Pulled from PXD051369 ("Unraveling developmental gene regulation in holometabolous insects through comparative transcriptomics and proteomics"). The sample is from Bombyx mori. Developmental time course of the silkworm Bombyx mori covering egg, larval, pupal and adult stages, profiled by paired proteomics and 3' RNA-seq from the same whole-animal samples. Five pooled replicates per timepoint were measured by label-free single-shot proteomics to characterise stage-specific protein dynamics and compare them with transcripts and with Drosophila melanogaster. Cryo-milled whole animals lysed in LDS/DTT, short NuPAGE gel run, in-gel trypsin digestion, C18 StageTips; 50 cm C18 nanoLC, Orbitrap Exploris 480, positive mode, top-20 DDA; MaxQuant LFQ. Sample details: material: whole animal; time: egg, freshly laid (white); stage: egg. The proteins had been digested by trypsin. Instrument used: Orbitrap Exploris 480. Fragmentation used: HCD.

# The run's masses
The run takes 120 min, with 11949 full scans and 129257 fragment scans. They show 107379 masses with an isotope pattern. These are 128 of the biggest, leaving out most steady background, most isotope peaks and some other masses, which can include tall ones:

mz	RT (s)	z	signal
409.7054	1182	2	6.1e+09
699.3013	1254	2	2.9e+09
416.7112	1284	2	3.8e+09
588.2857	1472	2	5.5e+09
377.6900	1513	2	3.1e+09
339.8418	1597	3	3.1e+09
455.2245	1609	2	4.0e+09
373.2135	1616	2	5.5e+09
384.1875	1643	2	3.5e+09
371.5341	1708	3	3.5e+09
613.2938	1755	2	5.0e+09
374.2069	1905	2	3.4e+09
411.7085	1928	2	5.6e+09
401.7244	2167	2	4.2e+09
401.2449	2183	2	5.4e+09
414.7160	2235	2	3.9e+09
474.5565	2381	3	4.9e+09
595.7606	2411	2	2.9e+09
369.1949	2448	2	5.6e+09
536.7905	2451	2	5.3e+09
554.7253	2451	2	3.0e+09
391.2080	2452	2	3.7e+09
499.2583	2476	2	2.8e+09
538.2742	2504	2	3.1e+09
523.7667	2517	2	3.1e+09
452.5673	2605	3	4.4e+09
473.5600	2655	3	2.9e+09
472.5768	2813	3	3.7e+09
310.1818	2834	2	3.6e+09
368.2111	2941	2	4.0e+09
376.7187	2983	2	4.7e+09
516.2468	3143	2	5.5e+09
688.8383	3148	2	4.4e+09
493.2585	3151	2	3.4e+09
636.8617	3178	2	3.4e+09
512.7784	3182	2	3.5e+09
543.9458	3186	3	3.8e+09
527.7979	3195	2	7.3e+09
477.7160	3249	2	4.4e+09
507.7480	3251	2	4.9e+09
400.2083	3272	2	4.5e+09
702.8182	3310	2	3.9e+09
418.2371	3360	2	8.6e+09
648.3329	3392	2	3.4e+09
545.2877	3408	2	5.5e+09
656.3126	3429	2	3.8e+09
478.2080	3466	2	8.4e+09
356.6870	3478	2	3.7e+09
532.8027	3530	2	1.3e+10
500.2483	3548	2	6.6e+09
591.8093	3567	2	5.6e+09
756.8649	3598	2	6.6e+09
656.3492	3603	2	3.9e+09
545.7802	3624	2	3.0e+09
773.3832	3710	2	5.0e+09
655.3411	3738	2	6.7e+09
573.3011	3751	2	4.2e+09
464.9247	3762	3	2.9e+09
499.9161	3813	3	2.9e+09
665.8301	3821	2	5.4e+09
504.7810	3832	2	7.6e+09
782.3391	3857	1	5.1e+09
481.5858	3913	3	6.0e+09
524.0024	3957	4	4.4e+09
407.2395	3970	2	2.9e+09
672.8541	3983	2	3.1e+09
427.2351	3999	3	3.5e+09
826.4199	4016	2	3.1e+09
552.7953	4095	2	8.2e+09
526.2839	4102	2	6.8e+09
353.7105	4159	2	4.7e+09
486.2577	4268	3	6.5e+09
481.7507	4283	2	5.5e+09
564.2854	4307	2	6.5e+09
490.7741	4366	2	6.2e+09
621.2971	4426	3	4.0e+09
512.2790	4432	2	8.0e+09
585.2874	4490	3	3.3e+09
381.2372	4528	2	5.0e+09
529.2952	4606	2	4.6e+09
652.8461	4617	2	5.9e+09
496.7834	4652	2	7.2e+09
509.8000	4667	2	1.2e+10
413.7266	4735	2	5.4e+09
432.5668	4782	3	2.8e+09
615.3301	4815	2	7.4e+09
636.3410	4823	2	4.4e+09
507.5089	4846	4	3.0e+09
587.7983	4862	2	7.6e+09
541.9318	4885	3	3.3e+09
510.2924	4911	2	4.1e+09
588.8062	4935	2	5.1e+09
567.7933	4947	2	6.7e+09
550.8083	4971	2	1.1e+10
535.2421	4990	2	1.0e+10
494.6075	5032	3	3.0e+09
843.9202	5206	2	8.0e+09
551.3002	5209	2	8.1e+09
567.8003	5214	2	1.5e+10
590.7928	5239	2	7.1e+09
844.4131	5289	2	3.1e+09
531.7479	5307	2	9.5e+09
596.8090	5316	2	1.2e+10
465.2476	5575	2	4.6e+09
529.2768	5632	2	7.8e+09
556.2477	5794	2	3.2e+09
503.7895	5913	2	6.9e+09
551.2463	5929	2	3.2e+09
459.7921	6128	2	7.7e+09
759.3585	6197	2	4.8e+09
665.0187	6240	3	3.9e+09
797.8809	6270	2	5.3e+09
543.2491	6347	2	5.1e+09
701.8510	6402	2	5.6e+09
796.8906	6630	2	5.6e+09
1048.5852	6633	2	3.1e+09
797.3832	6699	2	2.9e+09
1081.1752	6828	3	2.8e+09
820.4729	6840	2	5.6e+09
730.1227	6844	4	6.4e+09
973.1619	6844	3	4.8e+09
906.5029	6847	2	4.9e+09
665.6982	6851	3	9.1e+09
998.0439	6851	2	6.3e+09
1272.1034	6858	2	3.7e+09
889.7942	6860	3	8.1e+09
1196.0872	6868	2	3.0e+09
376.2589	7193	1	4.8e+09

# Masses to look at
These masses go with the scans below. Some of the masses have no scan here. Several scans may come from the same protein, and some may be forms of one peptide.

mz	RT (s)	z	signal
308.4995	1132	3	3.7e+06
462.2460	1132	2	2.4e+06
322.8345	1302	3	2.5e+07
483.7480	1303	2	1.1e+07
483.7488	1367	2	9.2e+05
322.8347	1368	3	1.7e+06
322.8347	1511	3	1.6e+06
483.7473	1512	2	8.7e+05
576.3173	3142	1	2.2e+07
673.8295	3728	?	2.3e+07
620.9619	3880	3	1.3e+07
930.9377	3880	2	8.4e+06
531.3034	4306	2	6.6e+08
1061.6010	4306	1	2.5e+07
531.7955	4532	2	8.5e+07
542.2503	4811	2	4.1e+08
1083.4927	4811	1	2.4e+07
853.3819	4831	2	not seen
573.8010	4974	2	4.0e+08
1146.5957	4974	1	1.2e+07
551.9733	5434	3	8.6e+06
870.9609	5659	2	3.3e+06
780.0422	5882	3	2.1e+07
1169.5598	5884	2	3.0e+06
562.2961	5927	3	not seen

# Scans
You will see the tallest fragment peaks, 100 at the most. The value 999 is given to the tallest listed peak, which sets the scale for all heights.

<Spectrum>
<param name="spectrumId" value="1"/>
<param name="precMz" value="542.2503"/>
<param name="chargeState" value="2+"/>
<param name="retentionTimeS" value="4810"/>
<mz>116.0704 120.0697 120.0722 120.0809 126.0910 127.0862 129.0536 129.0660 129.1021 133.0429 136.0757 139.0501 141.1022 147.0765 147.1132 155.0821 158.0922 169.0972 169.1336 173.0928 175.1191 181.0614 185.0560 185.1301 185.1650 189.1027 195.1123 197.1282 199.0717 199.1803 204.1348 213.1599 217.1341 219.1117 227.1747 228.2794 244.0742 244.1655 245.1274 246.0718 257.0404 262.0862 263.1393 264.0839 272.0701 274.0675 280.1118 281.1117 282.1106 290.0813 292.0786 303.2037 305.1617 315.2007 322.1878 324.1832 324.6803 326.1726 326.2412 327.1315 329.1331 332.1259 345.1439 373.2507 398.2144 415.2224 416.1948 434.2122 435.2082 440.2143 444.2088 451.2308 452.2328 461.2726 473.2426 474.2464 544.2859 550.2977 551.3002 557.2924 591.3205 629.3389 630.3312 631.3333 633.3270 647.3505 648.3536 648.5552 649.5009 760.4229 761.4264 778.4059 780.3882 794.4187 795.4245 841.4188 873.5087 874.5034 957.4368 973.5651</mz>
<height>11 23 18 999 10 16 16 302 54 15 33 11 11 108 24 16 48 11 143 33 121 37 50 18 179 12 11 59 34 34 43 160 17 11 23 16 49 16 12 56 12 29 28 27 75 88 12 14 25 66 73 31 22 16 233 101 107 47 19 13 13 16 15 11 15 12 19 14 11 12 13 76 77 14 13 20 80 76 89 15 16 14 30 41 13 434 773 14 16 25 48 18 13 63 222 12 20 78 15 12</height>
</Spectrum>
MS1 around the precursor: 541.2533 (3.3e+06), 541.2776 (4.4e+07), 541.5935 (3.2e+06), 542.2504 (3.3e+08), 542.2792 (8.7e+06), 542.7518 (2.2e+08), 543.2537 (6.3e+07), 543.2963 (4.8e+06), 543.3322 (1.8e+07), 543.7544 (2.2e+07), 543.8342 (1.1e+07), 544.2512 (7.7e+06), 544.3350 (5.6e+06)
Likeliest peptide: EC(+57.02)FPVEFR (99%)
Peak labels: 175.1191: y1, 322.1878: y2, 451.2308: y3, 550.2977: y4, 647.3505: y5, 324.1832: y5²⁺, 794.4187: y6, 290.0813: b2, 158.0922: y1-NH3, 305.1617: y2-NH3, 629.3389: y5-H2O, 630.3312: y5-NH3, 272.0701: b2-H2O, 262.0862: a2, 326.1726: int PVE, 473.2426: int FPVE, 120.0809: imm(F), 133.0429: imm(C(cam))

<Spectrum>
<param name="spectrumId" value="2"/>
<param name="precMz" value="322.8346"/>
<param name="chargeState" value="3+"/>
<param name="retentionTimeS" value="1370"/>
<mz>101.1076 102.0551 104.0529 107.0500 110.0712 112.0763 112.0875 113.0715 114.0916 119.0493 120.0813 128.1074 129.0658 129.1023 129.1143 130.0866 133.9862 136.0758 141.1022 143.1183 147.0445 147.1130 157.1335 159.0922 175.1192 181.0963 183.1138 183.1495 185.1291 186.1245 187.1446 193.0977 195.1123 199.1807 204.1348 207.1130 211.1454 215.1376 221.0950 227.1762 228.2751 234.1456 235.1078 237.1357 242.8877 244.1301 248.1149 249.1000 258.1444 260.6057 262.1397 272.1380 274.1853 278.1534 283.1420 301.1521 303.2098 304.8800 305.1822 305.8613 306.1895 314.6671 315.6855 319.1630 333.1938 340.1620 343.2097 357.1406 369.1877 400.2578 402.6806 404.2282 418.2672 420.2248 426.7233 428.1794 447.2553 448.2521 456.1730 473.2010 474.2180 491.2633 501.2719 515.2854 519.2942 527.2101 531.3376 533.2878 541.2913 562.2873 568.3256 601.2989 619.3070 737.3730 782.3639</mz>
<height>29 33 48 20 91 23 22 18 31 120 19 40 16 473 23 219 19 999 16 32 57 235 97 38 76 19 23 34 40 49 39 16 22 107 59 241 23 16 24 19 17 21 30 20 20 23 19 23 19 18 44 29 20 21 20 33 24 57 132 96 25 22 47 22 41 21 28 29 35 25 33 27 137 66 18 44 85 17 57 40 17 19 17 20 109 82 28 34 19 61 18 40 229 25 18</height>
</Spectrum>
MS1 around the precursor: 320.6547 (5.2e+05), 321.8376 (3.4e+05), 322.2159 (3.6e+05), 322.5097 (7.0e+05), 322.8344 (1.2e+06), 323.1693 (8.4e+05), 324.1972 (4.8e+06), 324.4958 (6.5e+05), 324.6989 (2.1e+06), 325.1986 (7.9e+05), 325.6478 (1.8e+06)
Likeliest peptide: LAYGDGKDK (95%)
Peak labels: 147.1130: y1, 262.1397: y2, 447.2553: y4, 562.2873: y5, 619.3070: y6, 782.3639: y7, 185.1291: b2, 129.1023: y1-H2O, 130.0866: y1-NH3, 244.1301: y2-H2O, 601.2989: y6-H2O, 301.1521: y6-H2O²⁺, 157.1335: a2, 101.1076: imm(K), 136.0758: imm(Y)

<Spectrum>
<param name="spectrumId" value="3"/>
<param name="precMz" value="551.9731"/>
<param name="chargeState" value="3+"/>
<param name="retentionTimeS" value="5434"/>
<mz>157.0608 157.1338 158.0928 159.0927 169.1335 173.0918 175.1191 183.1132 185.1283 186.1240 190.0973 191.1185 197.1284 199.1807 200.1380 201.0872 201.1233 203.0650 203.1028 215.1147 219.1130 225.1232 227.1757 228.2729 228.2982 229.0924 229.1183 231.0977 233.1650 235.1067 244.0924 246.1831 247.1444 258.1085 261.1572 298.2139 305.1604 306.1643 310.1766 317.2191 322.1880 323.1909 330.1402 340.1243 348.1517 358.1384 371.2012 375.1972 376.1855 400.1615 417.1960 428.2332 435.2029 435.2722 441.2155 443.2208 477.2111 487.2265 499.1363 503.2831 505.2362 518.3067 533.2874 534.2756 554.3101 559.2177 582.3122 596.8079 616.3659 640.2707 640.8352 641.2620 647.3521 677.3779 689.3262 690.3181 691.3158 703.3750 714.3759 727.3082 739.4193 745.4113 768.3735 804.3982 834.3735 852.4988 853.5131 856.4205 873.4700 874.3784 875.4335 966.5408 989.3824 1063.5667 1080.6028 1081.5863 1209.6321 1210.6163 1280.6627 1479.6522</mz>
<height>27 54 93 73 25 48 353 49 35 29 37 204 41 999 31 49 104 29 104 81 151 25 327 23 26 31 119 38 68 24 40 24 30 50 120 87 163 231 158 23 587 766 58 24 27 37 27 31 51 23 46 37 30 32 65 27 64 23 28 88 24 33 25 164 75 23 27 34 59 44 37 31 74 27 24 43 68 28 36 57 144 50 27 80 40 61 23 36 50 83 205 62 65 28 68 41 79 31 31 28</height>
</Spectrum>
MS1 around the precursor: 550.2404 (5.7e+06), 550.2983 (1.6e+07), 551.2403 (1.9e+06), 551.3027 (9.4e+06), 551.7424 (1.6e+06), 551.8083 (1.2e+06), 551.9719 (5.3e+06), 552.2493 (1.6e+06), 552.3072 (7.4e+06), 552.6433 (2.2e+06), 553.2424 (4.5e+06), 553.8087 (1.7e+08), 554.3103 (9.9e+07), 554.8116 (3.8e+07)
Likeliest peptide: LIFAENNIK(+57.02)LMYK (75%)
Peak labels: 310.1766: y2, 441.2155: y3, 554.3101: y4, 739.4193: y5, 852.4988: y6, 966.5408: y7, 1080.6028: y8, 1209.6321: y9, 1280.6627: y10, 640.8352: y10²⁺, 714.3759: y11²⁺, 227.1757: b2, 1063.5667: y8-NH3, 596.8079: y9-NH3²⁺, 745.4113: b12-H2O²⁺, 199.1807: a2, 340.1243: int ENN-H2O, 358.1384: int ENN

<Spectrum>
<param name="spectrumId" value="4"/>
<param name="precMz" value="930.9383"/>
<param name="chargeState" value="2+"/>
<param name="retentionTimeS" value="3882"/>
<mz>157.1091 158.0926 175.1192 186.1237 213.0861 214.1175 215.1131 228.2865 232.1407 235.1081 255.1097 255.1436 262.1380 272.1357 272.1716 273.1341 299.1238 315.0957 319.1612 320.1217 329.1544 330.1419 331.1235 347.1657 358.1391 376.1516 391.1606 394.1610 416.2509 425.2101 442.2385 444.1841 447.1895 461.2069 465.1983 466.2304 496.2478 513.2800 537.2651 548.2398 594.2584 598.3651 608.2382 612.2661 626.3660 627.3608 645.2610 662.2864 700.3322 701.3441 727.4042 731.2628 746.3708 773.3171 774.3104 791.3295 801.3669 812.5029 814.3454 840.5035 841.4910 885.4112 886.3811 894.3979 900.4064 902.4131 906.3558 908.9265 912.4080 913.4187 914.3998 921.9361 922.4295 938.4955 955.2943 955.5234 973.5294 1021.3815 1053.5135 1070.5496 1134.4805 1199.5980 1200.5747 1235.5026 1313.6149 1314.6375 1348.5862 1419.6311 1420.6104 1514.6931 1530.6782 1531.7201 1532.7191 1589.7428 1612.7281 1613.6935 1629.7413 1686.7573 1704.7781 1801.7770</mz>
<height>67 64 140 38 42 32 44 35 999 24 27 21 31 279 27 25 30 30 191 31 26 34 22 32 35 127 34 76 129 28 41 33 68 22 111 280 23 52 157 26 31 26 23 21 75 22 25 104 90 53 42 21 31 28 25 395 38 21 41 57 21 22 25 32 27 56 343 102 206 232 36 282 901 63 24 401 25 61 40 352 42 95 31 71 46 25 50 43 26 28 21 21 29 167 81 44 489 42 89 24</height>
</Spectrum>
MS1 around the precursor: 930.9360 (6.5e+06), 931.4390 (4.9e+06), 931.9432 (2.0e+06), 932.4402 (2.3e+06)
Likeliest peptide: RDGLALTLDDENSNDGR (99%)
Peak labels: 175.1192: y1, 232.1407: y2, 347.1657: y3, 461.2069: y4, 548.2398: y5, 662.2864: y6, 791.3295: y7, 906.3558: y8, 1021.3815: y9, 1134.4805: y10, 1235.5026: y11, 1348.5862: y12, 1419.6311: y13, 1532.7191: y14, 1589.7428: y15, 1704.7781: y16, 272.1357: b2, 329.1544: b3, 442.2385: b4, 513.2800: b5, 626.3660: b6, 727.4042: b7, 840.5035: b8, 955.5234: b9, 1070.5496: b10, 1199.5980: b11, 1313.6149: b12, 1514.6931: b14, 1629.7413: b15, 1686.7573: b16, 157.1091: y1-H2O, 158.0926: y1-NH3, 215.1131: y2-NH3, 330.1419: y3-NH3, 444.1841: y4-NH3, 645.2610: y6-NH3, 773.3171: y7-H2O, 774.3104: y7-NH3, 255.1097: b2-NH3, 425.2101: b4-NH3, 496.2478: b5-NH3, 938.4955: b9-NH3, 1053.5135: b10-NH3, 1612.7281: b15-NH3, 598.3651: a6, 812.5029: a8, 921.9361: p-H2O²⁺, 922.4295: p-NH3²⁺, 331.1235: int ENS

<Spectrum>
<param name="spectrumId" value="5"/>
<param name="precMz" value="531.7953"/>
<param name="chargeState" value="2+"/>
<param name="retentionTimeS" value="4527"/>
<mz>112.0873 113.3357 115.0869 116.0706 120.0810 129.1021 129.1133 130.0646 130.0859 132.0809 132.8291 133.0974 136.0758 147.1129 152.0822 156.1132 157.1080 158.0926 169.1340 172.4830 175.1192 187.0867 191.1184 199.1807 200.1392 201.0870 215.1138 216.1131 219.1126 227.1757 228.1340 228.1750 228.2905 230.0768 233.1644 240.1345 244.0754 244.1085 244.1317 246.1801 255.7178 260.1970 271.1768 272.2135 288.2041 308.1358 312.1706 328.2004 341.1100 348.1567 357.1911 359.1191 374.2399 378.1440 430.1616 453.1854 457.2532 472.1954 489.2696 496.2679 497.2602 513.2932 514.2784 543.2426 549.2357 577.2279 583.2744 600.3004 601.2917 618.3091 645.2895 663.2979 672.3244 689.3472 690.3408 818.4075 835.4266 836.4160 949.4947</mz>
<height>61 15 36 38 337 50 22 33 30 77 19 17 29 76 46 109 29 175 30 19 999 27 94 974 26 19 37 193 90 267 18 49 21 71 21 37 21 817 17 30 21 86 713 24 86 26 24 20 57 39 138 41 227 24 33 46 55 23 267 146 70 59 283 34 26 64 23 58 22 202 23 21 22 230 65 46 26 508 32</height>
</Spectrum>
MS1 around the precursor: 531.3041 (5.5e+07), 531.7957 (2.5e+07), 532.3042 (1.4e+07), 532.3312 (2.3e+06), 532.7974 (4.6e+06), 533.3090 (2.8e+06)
Likeliest peptide: LIFAEN(+0.98)NIK (80%); else LIFAENN(+0.98)IK (20%)
Localization is not certain.
Peak labels, taking the likeliest candidate: 147.1129: y1, 260.1970: y2, 489.2696: y4, 618.3091: y5, 836.4160: y7, 949.4947: y8, 227.1757: b2, 374.2399: b3, 689.3472: b6, 129.1021: y1-H2O, 130.0859: y1-NH3, 600.3004: y5-H2O, 818.4075: y7-H2O, 672.3244: b6-NH3, 199.1807: a2, 341.1100: int EN(+0.98)N-H2O, 348.1567: int FAE, 359.1191: int EN(+0.98)N, 120.0810: imm(F)

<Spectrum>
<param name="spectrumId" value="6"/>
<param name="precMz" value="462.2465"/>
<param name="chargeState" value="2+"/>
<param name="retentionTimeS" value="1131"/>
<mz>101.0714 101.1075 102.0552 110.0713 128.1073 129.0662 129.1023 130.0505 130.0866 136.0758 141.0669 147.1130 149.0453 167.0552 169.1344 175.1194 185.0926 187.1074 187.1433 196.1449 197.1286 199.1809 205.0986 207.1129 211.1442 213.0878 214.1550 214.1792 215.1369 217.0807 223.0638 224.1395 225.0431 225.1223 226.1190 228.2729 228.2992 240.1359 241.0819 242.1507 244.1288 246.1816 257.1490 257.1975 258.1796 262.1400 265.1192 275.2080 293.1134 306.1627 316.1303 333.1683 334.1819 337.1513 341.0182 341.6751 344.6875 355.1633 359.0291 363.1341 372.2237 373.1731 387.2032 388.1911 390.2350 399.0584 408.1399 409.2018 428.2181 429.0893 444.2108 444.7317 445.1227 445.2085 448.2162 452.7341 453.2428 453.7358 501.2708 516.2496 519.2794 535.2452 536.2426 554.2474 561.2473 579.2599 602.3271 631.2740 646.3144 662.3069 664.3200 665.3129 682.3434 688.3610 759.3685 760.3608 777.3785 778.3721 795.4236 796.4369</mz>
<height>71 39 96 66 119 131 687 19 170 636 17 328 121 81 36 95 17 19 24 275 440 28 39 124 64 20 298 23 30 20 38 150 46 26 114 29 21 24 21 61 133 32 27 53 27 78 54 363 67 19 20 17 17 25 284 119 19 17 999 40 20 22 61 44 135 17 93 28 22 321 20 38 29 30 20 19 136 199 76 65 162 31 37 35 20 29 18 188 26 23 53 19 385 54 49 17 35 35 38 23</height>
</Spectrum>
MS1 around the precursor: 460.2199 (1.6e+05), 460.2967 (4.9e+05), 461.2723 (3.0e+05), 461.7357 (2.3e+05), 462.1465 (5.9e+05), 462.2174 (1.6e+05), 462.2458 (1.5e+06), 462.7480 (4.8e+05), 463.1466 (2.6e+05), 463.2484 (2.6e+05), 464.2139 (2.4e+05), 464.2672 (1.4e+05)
Likeliest peptide: QIYEDKK (99%)
Peak labels: 147.1130: y1, 275.2080: y2, 390.2350: y3, 519.2794: y4, 682.3434: y5, 341.6751: y5²⁺, 795.4236: y6, 242.1507: b2, 777.3785: b6, 129.1023: y1-H2O, 130.0866: y1-NH3, 257.1975: y2-H2O, 258.1796: y2-NH3, 372.2237: y3-H2O, 501.2708: y4-H2O, 665.3129: y5-NH3, 224.1395: b2-H2O, 225.1223: b2-NH3, 387.2032: b3-H2O, 388.1911: b3-NH3, 516.2496: b4-H2O, 631.2740: b5-H2O, 759.3685: b6-H2O, 760.3608: b6-NH3, 101.0714: a1, 214.1550: a2, 453.2428: p-H2O²⁺, 453.7358: p-NH3²⁺, 244.1288: int DK, 265.1192: int YE-CO, 293.1134: int YE, 355.1633: int EDK-H2O, 373.1731: int EDK, 408.1399: int YED, 101.1075: imm(K), 102.0552: imm(E), 136.0758: imm(Y)

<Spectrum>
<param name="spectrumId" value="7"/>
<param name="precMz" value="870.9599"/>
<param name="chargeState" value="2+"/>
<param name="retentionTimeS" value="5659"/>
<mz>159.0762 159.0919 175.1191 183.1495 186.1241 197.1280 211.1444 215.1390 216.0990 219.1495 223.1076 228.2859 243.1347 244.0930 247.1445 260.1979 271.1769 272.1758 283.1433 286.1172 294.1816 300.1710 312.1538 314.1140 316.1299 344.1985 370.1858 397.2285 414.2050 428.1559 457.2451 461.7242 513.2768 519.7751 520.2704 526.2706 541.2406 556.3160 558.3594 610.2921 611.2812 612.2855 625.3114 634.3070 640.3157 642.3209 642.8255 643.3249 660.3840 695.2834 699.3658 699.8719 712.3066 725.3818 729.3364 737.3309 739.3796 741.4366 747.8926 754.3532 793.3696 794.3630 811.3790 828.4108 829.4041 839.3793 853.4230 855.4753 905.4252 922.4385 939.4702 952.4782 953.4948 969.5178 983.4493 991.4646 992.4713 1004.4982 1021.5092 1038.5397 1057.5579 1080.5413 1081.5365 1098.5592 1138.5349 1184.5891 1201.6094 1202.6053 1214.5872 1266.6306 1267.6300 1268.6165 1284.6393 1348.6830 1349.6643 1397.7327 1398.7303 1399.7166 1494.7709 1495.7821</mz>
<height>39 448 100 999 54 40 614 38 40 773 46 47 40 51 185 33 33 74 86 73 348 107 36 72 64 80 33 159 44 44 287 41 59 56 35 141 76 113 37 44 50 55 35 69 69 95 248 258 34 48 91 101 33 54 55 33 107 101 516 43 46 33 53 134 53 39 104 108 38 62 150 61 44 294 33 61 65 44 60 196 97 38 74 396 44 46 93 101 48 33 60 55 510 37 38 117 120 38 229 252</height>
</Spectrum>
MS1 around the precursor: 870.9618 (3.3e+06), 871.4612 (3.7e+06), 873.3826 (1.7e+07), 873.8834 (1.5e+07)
Likeliest peptide: FVPLWENNK(+57.02)VYFK (90%)
Peak labels: 294.1816: y2, 457.2451: y3, 556.3160: y4, 741.4366: y5, 855.4753: y6, 969.5178: y7, 1098.5592: y8, 1284.6393: y9, 642.8255: y9²⁺, 1397.7327: y10, 699.3658: y10²⁺, 1494.7709: y11, 747.8926: y11²⁺, 247.1445: b2, 344.1985: b3, 1080.5413: y8-H2O, 1081.5365: y8-NH3, 1266.6306: y9-H2O, 634.3070: y9-NH3²⁺, 739.3796: y11-NH3²⁺, 219.1495: a2, 183.1495: int PL-CO, 197.1280: int VP, 211.1444: int PL, 216.0990: int EN-CO, 244.0930: int EN, 272.1758: int LW-CO, 300.1710: int LW, 316.1299: int WE, 513.2768: int NNK(+57.02)V, 526.2706: int PLWE, 754.3532: int PLWENN, 159.0919: imm(W), 643.3249: y9²⁺ M+1, 699.8719: y10²⁺ M+1, 1398.7303: y10 M+1, 1495.7821: y11 M+1

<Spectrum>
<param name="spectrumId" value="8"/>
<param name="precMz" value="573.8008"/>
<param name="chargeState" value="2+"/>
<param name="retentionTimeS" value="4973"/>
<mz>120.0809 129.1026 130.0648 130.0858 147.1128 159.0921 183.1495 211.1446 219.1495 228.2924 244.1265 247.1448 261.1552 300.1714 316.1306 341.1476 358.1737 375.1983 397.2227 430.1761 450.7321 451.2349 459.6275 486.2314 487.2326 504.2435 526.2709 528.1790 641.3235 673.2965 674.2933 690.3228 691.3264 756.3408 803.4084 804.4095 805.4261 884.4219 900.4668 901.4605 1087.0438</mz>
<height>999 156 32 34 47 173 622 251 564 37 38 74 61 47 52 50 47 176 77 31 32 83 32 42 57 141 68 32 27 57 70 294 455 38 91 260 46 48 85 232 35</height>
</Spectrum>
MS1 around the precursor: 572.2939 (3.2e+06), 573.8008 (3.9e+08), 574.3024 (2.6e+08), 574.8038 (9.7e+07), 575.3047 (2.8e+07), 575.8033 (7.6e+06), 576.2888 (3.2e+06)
Relative to scan 7, the neutral mass is about 594.32 Da lighter. Recurring here: scan 7's b2. Shifted by that mass: that scan's y5 to 147.1128 (y1 here), y6 to 261.1552 (y2 here), y7 to 375.1983 (y3 here), y8 to 504.2435 (y4 here), y9 to 690.3228 (y5 here).
Likeliest peptide: FVPLWENNK (99%)
Peak labels: 147.1128: y1, 261.1552: y2, 375.1983: y3, 504.2435: y4, 690.3228: y5, 803.4084: y6, 900.4668: y7, 450.7321: y7²⁺, 247.1448: b2, 129.1026: y1-H2O, 130.0858: y1-NH3, 244.1265: y2-NH3, 358.1737: y3-NH3, 486.2314: y4-H2O, 673.2965: y5-NH3, 219.1495: a2, 183.1495: int PL-CO, 211.1446: int PL, 300.1714: int LW, 316.1306: int WE, 397.2227: int PLW, 430.1761: int WEN, 526.2709: int PLWE, 120.0809: imm(F), 159.0921: imm(W)

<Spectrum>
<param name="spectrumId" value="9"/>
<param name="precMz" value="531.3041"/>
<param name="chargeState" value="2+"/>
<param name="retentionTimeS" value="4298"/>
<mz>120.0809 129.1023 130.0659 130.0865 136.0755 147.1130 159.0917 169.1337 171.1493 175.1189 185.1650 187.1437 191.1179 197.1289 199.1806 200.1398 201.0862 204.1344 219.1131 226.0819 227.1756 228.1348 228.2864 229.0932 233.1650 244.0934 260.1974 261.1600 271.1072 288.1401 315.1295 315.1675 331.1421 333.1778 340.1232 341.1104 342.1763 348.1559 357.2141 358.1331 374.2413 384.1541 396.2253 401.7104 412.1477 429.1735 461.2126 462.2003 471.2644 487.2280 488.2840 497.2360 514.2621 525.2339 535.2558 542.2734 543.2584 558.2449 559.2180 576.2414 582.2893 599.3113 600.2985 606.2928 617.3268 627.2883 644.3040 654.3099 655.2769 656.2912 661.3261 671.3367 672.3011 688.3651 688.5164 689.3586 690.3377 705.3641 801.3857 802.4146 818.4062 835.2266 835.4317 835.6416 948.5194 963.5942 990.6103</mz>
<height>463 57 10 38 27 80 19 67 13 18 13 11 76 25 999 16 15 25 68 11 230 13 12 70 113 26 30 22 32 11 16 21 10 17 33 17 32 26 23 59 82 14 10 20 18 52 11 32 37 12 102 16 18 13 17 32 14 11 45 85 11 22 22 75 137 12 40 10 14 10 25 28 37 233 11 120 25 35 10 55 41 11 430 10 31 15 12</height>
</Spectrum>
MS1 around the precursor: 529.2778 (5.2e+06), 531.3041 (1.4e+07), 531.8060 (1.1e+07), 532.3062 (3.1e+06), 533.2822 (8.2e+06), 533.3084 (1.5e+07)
Likeliest peptide: LIFAENNIK (99%)
Peak labels: 147.1130: y1, 260.1974: y2, 488.2840: y4, 617.3268: y5, 835.4317: y7, 948.5194: y8, 227.1756: b2, 374.2413: b3, 688.3651: b6, 802.4146: b7, 129.1023: y1-H2O, 130.0865: y1-NH3, 357.2141: y3-NH3, 599.3113: y5-H2O, 600.2985: y5-NH3, 818.4062: y7-NH3, 671.3367: b6-NH3, 199.1806: a2, 191.1179: int FA-CO, 200.1398: int NI-CO, 201.0862: int AE, 219.1131: int FA, 226.0819: int EN-H2O, 228.1348: int NI, 229.0932: int NN, 233.1650: int IF-CO, 244.0934: int EN, 261.1600: int IF, 315.1295: int AEN, 342.1763: int NNI, 348.1559: int FAE, 429.1735: int AENN, 462.2003: int FAEN, 120.0809: imm(F)

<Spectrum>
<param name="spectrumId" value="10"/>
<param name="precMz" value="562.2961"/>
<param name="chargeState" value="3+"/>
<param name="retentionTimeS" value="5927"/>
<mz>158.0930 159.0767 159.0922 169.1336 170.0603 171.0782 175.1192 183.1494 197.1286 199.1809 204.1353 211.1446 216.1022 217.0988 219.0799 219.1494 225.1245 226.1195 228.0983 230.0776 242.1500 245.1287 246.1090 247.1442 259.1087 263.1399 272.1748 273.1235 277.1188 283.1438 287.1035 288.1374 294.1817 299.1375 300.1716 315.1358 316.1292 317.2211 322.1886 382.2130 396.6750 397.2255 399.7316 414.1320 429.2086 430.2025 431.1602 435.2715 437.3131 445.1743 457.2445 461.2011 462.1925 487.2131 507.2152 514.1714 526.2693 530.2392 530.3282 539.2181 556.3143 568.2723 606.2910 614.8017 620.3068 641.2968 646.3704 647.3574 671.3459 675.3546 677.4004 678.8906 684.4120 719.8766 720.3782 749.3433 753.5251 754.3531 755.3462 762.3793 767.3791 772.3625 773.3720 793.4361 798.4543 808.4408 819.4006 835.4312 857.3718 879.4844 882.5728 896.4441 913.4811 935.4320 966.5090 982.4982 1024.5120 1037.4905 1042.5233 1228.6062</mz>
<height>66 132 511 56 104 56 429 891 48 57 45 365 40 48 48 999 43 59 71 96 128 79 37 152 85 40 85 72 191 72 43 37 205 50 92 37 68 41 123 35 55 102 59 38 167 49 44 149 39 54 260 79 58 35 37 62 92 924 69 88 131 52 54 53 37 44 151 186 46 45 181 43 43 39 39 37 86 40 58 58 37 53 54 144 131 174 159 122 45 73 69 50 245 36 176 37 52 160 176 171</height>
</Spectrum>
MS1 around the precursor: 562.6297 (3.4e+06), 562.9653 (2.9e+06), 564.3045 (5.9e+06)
Relative to scan 7, this peptide measures about 56.04 Da lighter. The peaks in common include scan 7's b2, y2, y3 and y4. Shifted by that mass, divided by the ion's charge: that scan's y7 to 913.4811, y8 to 1042.5233, y9 to 1228.6062, y9²⁺ to 614.8017, y10²⁺ to 671.3459.
Likeliest peptide: FVPLWEN(+0.98)NKVYFK (99%)
Peak labels: 294.1817: y2, 457.2445: y3, 556.3143: y4, 684.4120: y5, 798.4543: y6, 399.7316: y6²⁺, 913.4811: y7, 1042.5233: y8, 1228.6062: y9, 614.8017: y9²⁺, 671.3459: y10²⁺, 719.8766: y11²⁺, 247.1442: b2, 896.4441: y7-NH3, 1024.5120: y8-H2O, 606.2910: y9-NH3²⁺, 219.1494: a2, 397.2255: int PLW, 431.1602: int WEN(+0.98), 487.2131: int EN(+0.98)NK, 526.2693: int PLWE, 641.2968: int PLWEN(+0.98), 159.0922: imm(W), 720.3782: y11²⁺ M+1

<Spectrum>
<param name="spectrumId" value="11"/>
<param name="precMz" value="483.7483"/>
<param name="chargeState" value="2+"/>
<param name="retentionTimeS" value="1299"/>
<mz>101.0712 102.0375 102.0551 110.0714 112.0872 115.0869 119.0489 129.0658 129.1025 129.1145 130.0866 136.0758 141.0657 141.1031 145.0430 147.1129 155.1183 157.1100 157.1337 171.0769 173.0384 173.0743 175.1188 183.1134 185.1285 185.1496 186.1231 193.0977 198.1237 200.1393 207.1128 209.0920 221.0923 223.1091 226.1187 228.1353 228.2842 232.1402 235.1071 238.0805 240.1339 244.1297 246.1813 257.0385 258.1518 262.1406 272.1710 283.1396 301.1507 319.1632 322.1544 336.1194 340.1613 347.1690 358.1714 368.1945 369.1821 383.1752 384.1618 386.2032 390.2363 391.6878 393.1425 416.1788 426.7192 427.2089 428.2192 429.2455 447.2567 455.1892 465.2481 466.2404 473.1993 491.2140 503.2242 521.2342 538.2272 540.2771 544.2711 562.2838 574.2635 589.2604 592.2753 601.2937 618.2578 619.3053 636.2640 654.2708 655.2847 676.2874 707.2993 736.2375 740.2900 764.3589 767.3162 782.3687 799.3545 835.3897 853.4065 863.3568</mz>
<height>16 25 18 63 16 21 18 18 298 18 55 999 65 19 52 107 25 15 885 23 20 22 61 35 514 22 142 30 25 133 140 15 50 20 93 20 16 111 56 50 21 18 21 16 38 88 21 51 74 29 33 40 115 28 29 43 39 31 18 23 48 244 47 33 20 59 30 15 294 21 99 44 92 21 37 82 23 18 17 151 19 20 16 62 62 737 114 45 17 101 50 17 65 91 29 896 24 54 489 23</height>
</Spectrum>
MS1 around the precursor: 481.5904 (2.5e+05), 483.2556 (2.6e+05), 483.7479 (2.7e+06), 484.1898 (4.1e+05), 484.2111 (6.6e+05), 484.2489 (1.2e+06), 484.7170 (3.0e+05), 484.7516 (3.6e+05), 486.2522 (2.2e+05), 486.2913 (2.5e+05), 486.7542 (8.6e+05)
The same neutral mass as scan 2, at another charge. Recurring here: that scan's b2, y1, y2, y4, y5, y6 and y7.
Likeliest peptide: LAYGDGKDK (99%)
Peak labels: 147.1129: y1, 262.1406: y2, 390.2363: y3, 447.2567: y4, 562.2838: y5, 619.3053: y6, 782.3687: y7, 391.6878: y7²⁺, 853.4065: y8, 427.2089: y8²⁺, 185.1285: b2, 129.1025: y1-H2O, 130.0866: y1-NH3, 244.1297: y2-H2O, 429.2455: y4-H2O, 544.2711: y5-H2O, 601.2937: y6-H2O, 301.1507: y6-H2O²⁺, 764.3589: y7-H2O, 383.1752: y7-NH3²⁺, 835.3897: y8-H2O, 157.1337: a2, 186.1231: int GK, 193.0977: int YG-CO, 207.1128: int AY-CO, 221.0923: int YG, 235.1071: int AY, 336.1194: int YGD, 358.1714: int GDGK, 393.1425: int YGDG, 416.1788: int DGKD, 136.0758: imm(Y)

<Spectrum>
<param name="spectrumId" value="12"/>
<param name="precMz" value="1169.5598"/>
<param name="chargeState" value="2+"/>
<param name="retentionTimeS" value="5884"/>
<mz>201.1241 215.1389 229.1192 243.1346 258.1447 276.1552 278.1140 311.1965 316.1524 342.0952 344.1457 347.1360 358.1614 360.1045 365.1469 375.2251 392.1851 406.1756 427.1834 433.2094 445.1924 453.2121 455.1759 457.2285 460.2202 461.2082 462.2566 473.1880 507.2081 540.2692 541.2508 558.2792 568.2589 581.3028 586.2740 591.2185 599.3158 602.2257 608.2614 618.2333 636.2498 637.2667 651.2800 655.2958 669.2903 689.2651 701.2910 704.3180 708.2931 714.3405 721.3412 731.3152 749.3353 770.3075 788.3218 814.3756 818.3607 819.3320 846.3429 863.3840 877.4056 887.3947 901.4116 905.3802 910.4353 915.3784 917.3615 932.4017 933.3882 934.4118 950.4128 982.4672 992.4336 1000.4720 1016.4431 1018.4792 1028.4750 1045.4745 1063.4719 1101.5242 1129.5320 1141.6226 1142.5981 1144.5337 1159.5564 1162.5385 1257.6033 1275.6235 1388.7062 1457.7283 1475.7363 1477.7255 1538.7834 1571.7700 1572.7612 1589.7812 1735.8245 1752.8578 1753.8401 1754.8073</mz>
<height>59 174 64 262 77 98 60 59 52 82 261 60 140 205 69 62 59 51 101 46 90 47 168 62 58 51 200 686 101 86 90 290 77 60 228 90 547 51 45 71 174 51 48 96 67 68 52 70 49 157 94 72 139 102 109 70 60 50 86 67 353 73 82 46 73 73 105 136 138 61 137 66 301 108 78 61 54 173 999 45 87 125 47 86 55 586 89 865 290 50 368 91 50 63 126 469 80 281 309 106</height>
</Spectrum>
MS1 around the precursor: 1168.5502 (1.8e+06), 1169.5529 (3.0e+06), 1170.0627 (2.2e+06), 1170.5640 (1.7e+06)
Likeliest peptide: LEDDLYNSILVADYDHSVEK (99%)
Peak labels: 276.1552: y2, 375.2251: y3, 462.2566: y4, 599.3158: y5, 714.3405: y6, 877.4056: y7, 992.4336: y8, 1063.4719: y9, 1162.5385: y10, 1388.7062: y12, 1475.7363: y13, 1589.7812: y14, 1752.8578: y15, 243.1346: b2, 358.1614: b3, 473.1880: b4, 586.2740: b5, 749.3353: b6, 863.3840: b7, 950.4128: b8, 258.1447: y2-H2O, 581.3028: y5-H2O, 1144.5337: y10-H2O, 1257.6033: y11-H2O, 1457.7283: y13-H2O, 1571.7700: y14-H2O, 1572.7612: y14-NH3, 1735.8245: y15-NH3, 455.1759: b4-H2O, 568.2589: b5-H2O, 932.4017: b8-H2O, 933.3882: b8-NH3, 1159.5564: b10-NH3, 215.1389: a2, 445.1924: a4, 558.2792: a5, 721.3412: a6, 201.1241: int SI, 229.1192: int DL, 278.1140: int YN, 316.1524: int SVE, 342.0952: int EDD-H2O, 344.1457: int DDL, 347.1360: int YNS-H2O, 360.1045: int EDD, 365.1469: int YNS, 392.1851: int DLY, 453.2121: int HSVE, 507.2081: int DDLY

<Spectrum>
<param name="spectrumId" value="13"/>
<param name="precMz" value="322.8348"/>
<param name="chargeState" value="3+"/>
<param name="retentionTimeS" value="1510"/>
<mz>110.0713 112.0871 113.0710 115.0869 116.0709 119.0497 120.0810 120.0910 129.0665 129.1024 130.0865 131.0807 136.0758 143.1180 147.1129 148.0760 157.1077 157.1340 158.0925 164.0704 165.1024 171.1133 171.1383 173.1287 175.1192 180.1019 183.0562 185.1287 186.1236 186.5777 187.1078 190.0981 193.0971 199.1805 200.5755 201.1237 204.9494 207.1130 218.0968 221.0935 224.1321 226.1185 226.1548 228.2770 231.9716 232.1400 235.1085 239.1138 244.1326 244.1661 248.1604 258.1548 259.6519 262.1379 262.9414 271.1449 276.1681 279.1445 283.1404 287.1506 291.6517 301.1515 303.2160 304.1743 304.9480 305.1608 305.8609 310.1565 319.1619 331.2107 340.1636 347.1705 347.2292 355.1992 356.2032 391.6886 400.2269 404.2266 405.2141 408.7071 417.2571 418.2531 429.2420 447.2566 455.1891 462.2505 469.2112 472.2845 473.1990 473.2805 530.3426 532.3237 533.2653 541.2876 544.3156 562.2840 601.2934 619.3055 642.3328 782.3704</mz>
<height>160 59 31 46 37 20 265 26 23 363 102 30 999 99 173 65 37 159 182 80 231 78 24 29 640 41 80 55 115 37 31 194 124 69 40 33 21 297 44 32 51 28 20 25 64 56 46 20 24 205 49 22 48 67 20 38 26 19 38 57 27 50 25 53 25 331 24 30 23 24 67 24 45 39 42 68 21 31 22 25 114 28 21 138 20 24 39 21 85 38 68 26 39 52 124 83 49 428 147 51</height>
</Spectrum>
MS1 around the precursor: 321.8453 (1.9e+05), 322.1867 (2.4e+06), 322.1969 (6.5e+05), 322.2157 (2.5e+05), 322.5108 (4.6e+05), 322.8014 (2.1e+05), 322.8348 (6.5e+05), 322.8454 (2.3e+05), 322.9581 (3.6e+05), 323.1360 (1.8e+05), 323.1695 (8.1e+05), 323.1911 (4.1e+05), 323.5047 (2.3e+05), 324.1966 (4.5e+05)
The same neutral mass as scan 11, in a different charge state, but 4 min later. The peaks in common include that scan's b2, y1, y2, y4, y5, y6, y7 and y7²⁺.
Likeliest peptide: LAYGDGKDK (98%)
Peak labels: 147.1129: y1, 262.1379: y2, 447.2566: y4, 224.1321: y4²⁺, 562.2840: y5, 619.3055: y6, 310.1565: y6²⁺, 782.3704: y7, 391.6886: y7²⁺, 185.1287: b2, 405.2141: b4, 129.1024: y1-H2O, 130.0865: y1-NH3, 244.1326: y2-H2O, 187.1078: y3-NH3²⁺, 429.2420: y4-H2O, 601.2934: y6-H2O, 301.1515: y6-H2O²⁺, 157.1340: a2, 136.0758: imm(Y)

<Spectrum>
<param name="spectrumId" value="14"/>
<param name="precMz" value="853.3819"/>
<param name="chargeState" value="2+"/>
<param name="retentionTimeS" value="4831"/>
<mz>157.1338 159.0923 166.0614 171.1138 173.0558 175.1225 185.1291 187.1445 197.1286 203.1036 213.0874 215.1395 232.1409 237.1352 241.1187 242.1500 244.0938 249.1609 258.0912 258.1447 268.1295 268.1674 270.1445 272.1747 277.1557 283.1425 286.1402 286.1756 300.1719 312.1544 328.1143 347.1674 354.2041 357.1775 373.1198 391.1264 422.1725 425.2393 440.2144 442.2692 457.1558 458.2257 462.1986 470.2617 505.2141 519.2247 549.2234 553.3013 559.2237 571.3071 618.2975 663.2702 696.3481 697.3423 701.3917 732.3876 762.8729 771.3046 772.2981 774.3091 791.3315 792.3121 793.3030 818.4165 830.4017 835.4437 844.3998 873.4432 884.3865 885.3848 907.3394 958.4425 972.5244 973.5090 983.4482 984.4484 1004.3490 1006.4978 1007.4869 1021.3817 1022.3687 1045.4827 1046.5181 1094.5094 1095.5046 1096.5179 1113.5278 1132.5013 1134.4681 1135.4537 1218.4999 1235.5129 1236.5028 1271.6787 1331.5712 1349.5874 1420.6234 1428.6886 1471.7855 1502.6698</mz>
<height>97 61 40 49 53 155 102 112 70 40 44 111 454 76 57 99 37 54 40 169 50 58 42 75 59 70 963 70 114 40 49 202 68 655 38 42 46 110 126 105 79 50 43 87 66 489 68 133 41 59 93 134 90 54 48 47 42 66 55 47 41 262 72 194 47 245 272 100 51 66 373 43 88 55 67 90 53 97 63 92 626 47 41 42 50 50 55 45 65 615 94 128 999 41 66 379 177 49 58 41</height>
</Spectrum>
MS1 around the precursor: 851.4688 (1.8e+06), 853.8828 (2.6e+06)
Likeliest peptide: DGLALTLDDENSN(+0.98)DGR (98%)
Peak labels: 232.1409: y2, 347.1674: y3, 462.1986: y4, 549.2234: y5, 663.2702: y6, 792.3121: y7, 907.3394: y8, 1022.3687: y9, 1135.4537: y10, 1236.5028: y11, 1349.5874: y12, 1420.6234: y13, 173.0558: b2, 286.1402: b3, 357.1775: b4, 470.2617: b5, 571.3071: b6, 774.3091: y7-H2O, 1004.3490: y9-H2O, 559.2237: y10-H2O²⁺, 1218.4999: y11-H2O, 1331.5712: y12-H2O, 268.1295: b3-H2O, 553.3013: b6-H2O, 258.1447: a3, 442.2692: a5, 157.1338: int LA-CO, 171.1138: int GL, 185.1291: int LA, 187.1445: int LT-CO, 197.1286: int LT-H2O, 215.1395: int LT, 242.1500: int GLA, 244.0938: int EN, 268.1674: int ALT-H2O, 286.1756: int ALT

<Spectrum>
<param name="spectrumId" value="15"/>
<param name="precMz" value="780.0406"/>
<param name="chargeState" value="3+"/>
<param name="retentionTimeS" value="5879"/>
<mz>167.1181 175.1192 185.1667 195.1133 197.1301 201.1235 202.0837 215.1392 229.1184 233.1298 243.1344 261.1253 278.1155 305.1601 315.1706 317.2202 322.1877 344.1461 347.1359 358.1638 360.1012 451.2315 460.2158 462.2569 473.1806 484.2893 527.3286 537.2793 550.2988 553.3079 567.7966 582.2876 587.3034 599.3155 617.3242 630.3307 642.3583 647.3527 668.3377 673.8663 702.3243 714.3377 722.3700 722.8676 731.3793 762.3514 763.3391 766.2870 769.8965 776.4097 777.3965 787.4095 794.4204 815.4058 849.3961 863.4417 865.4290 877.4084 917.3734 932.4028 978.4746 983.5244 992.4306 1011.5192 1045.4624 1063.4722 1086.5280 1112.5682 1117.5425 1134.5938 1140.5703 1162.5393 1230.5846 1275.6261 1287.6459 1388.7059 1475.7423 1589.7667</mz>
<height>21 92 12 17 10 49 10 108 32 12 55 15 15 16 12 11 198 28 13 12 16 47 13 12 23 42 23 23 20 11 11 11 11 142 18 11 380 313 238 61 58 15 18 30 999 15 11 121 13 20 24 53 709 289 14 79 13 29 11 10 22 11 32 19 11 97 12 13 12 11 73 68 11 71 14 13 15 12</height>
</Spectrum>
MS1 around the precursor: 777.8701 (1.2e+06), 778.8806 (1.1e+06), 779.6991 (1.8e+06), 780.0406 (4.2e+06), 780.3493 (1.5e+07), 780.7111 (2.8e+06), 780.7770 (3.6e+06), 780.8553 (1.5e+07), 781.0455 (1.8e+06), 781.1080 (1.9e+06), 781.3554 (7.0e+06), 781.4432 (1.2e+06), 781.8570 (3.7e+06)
Same neutral mass as scan 12, at another charge and at about the same time. Recurring here: scan 12's y6, y7, y8, y9, y10, y12, y13 and y14.
Likeliest peptide: LEDDLYNSILVADYDHSVEK (90%)
Peak labels: 462.2569: y4, 599.3155: y5, 714.3377: y6, 877.4084: y7, 992.4306: y8, 1063.4722: y9, 1162.5393: y10, 1388.7059: y12, 1475.7423: y13, 1589.7667: y14, 243.1344: b2, 358.1638: b3, 582.2876: y5-NH3, 1045.4624: y9-H2O, 932.4028: b8-H2O, 215.1392: a2

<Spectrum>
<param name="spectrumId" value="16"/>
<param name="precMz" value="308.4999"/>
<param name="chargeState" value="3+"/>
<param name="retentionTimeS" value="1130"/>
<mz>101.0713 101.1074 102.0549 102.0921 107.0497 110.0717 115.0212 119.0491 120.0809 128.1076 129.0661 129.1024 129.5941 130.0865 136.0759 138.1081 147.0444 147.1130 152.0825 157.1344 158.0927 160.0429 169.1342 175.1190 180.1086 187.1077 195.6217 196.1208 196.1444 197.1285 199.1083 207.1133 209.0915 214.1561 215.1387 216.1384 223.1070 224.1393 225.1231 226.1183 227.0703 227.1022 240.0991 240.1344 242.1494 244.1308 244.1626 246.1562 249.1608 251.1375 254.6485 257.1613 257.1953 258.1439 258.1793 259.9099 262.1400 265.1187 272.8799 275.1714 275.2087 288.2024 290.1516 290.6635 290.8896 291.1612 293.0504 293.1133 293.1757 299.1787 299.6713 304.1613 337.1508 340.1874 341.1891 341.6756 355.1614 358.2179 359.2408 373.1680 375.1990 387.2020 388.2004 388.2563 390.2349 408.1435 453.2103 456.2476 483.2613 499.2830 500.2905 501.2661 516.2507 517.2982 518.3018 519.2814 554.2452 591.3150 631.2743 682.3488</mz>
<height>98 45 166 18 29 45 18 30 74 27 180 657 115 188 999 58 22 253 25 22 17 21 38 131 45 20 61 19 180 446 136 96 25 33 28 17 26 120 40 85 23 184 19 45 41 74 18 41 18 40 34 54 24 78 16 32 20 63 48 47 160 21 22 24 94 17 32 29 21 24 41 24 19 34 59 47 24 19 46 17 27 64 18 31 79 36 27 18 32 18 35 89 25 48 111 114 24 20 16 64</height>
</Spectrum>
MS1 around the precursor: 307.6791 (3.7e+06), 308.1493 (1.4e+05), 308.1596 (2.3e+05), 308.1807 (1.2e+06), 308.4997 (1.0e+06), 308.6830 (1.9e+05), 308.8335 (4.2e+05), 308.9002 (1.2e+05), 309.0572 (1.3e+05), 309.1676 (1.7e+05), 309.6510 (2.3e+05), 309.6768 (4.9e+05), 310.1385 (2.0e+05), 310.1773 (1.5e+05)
The same neutral mass as scan 6, in a different charge state and at about the same time. Recurring here: scan 6's b2, y1, y2, y3, y4, y5 and y5²⁺.
Likeliest peptide: QIYEDKK (99%)
Peak labels: 147.1130: y1, 275.2087: y2, 138.1081: y2²⁺, 390.2349: y3, 195.6217: y3²⁺, 519.2814: y4, 682.3488: y5, 341.6756: y5²⁺, 242.1494: b2, 129.1024: y1-H2O, 130.0865: y1-NH3, 258.1793: y2-NH3, 129.5941: y2-NH3²⁺, 187.1077: y3-NH3²⁺, 501.2661: y4-H2O, 251.1375: y4-H2O²⁺, 224.1393: b2-H2O, 225.1231: b2-NH3, 387.2020: b3-H2O, 516.2507: b4-H2O, 631.2743: b5-H2O, 101.0713: a1, 214.1561: a2, 408.1435: int YED, 101.1074: imm(K), 102.0549: imm(E), 136.0759: imm(Y), 196.1208: y3²⁺ M+1

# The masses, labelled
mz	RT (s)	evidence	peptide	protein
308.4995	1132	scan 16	QIYEDKK	30K protein 3 (H9B436)
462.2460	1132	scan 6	QIYEDKK	30K protein 3 (H9B436)
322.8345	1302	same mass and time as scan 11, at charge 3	LAYGDGKDK	30K protein 3 (H9B436)
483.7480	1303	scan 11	LAYGDGKDK	30K protein 3 (H9B436)
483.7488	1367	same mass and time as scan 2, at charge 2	LAYGDGKDK	30K protein 3 (H9B436)
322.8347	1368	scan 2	LAYGDGKDK	30K protein 3 (H9B436)
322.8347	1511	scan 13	LAYGDGKDK	30K protein 3 (H9B436)
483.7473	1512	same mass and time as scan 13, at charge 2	LAYGDGKDK	30K protein 3 (H9B436)
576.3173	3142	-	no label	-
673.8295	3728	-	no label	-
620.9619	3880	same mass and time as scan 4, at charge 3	RDGLALTLDDENSNDGR	30K protein 3 (H9B436)
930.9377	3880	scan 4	RDGLALTLDDENSNDGR	30K protein 3 (H9B436)
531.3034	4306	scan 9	LIFAENNIK	30K protein 3 (H9B436)
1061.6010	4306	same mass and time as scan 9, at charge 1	LIFAENNIK	30K protein 3 (H9B436)
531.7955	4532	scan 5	LIFAEN(+0.98)NIK (site uncertain)	30K protein 3 (H9B436)
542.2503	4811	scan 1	EC(+57.02)FPVEFR	30K protein 3 (H9B436)
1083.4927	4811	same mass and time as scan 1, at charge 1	EC(+57.02)FPVEFR	30K protein 3 (H9B436)
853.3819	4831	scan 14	DGLALTLDDENSN(+0.98)DGR	30K protein 3 (H9B436)
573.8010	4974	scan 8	FVPLWENNK	30K protein 3 (H9B436)
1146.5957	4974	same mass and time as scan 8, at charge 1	FVPLWENNK	30K protein 3 (H9B436)
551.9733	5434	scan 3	LIFAENNIK(+57.02)LMYK (uncertain)	30K protein 3 (H9B436), if the peptide is right
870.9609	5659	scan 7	FVPLWENNK(+57.02)VYFK	30K protein 3 (H9B436)
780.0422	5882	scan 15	LEDDLYNSILVADYDHSVEK	30K protein 3 (H9B436)
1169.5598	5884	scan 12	LEDDLYNSILVADYDHSVEK	30K protein 3 (H9B436)
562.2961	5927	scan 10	FVPLWEN(+0.98)NKVYFK	30K protein 3 (H9B436)

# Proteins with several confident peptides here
- Scans 1, 2, 4, 5, 6, 7, 8, 9, 10, 11, 12, 13, 14, 15 and 16: 9 peptides of 30K protein 3 (H9B436). These scans cover residues 27-46, 49-55, 92-108, 113-138 and 147-159 of its 255 residues. Scan 3 may belong here too.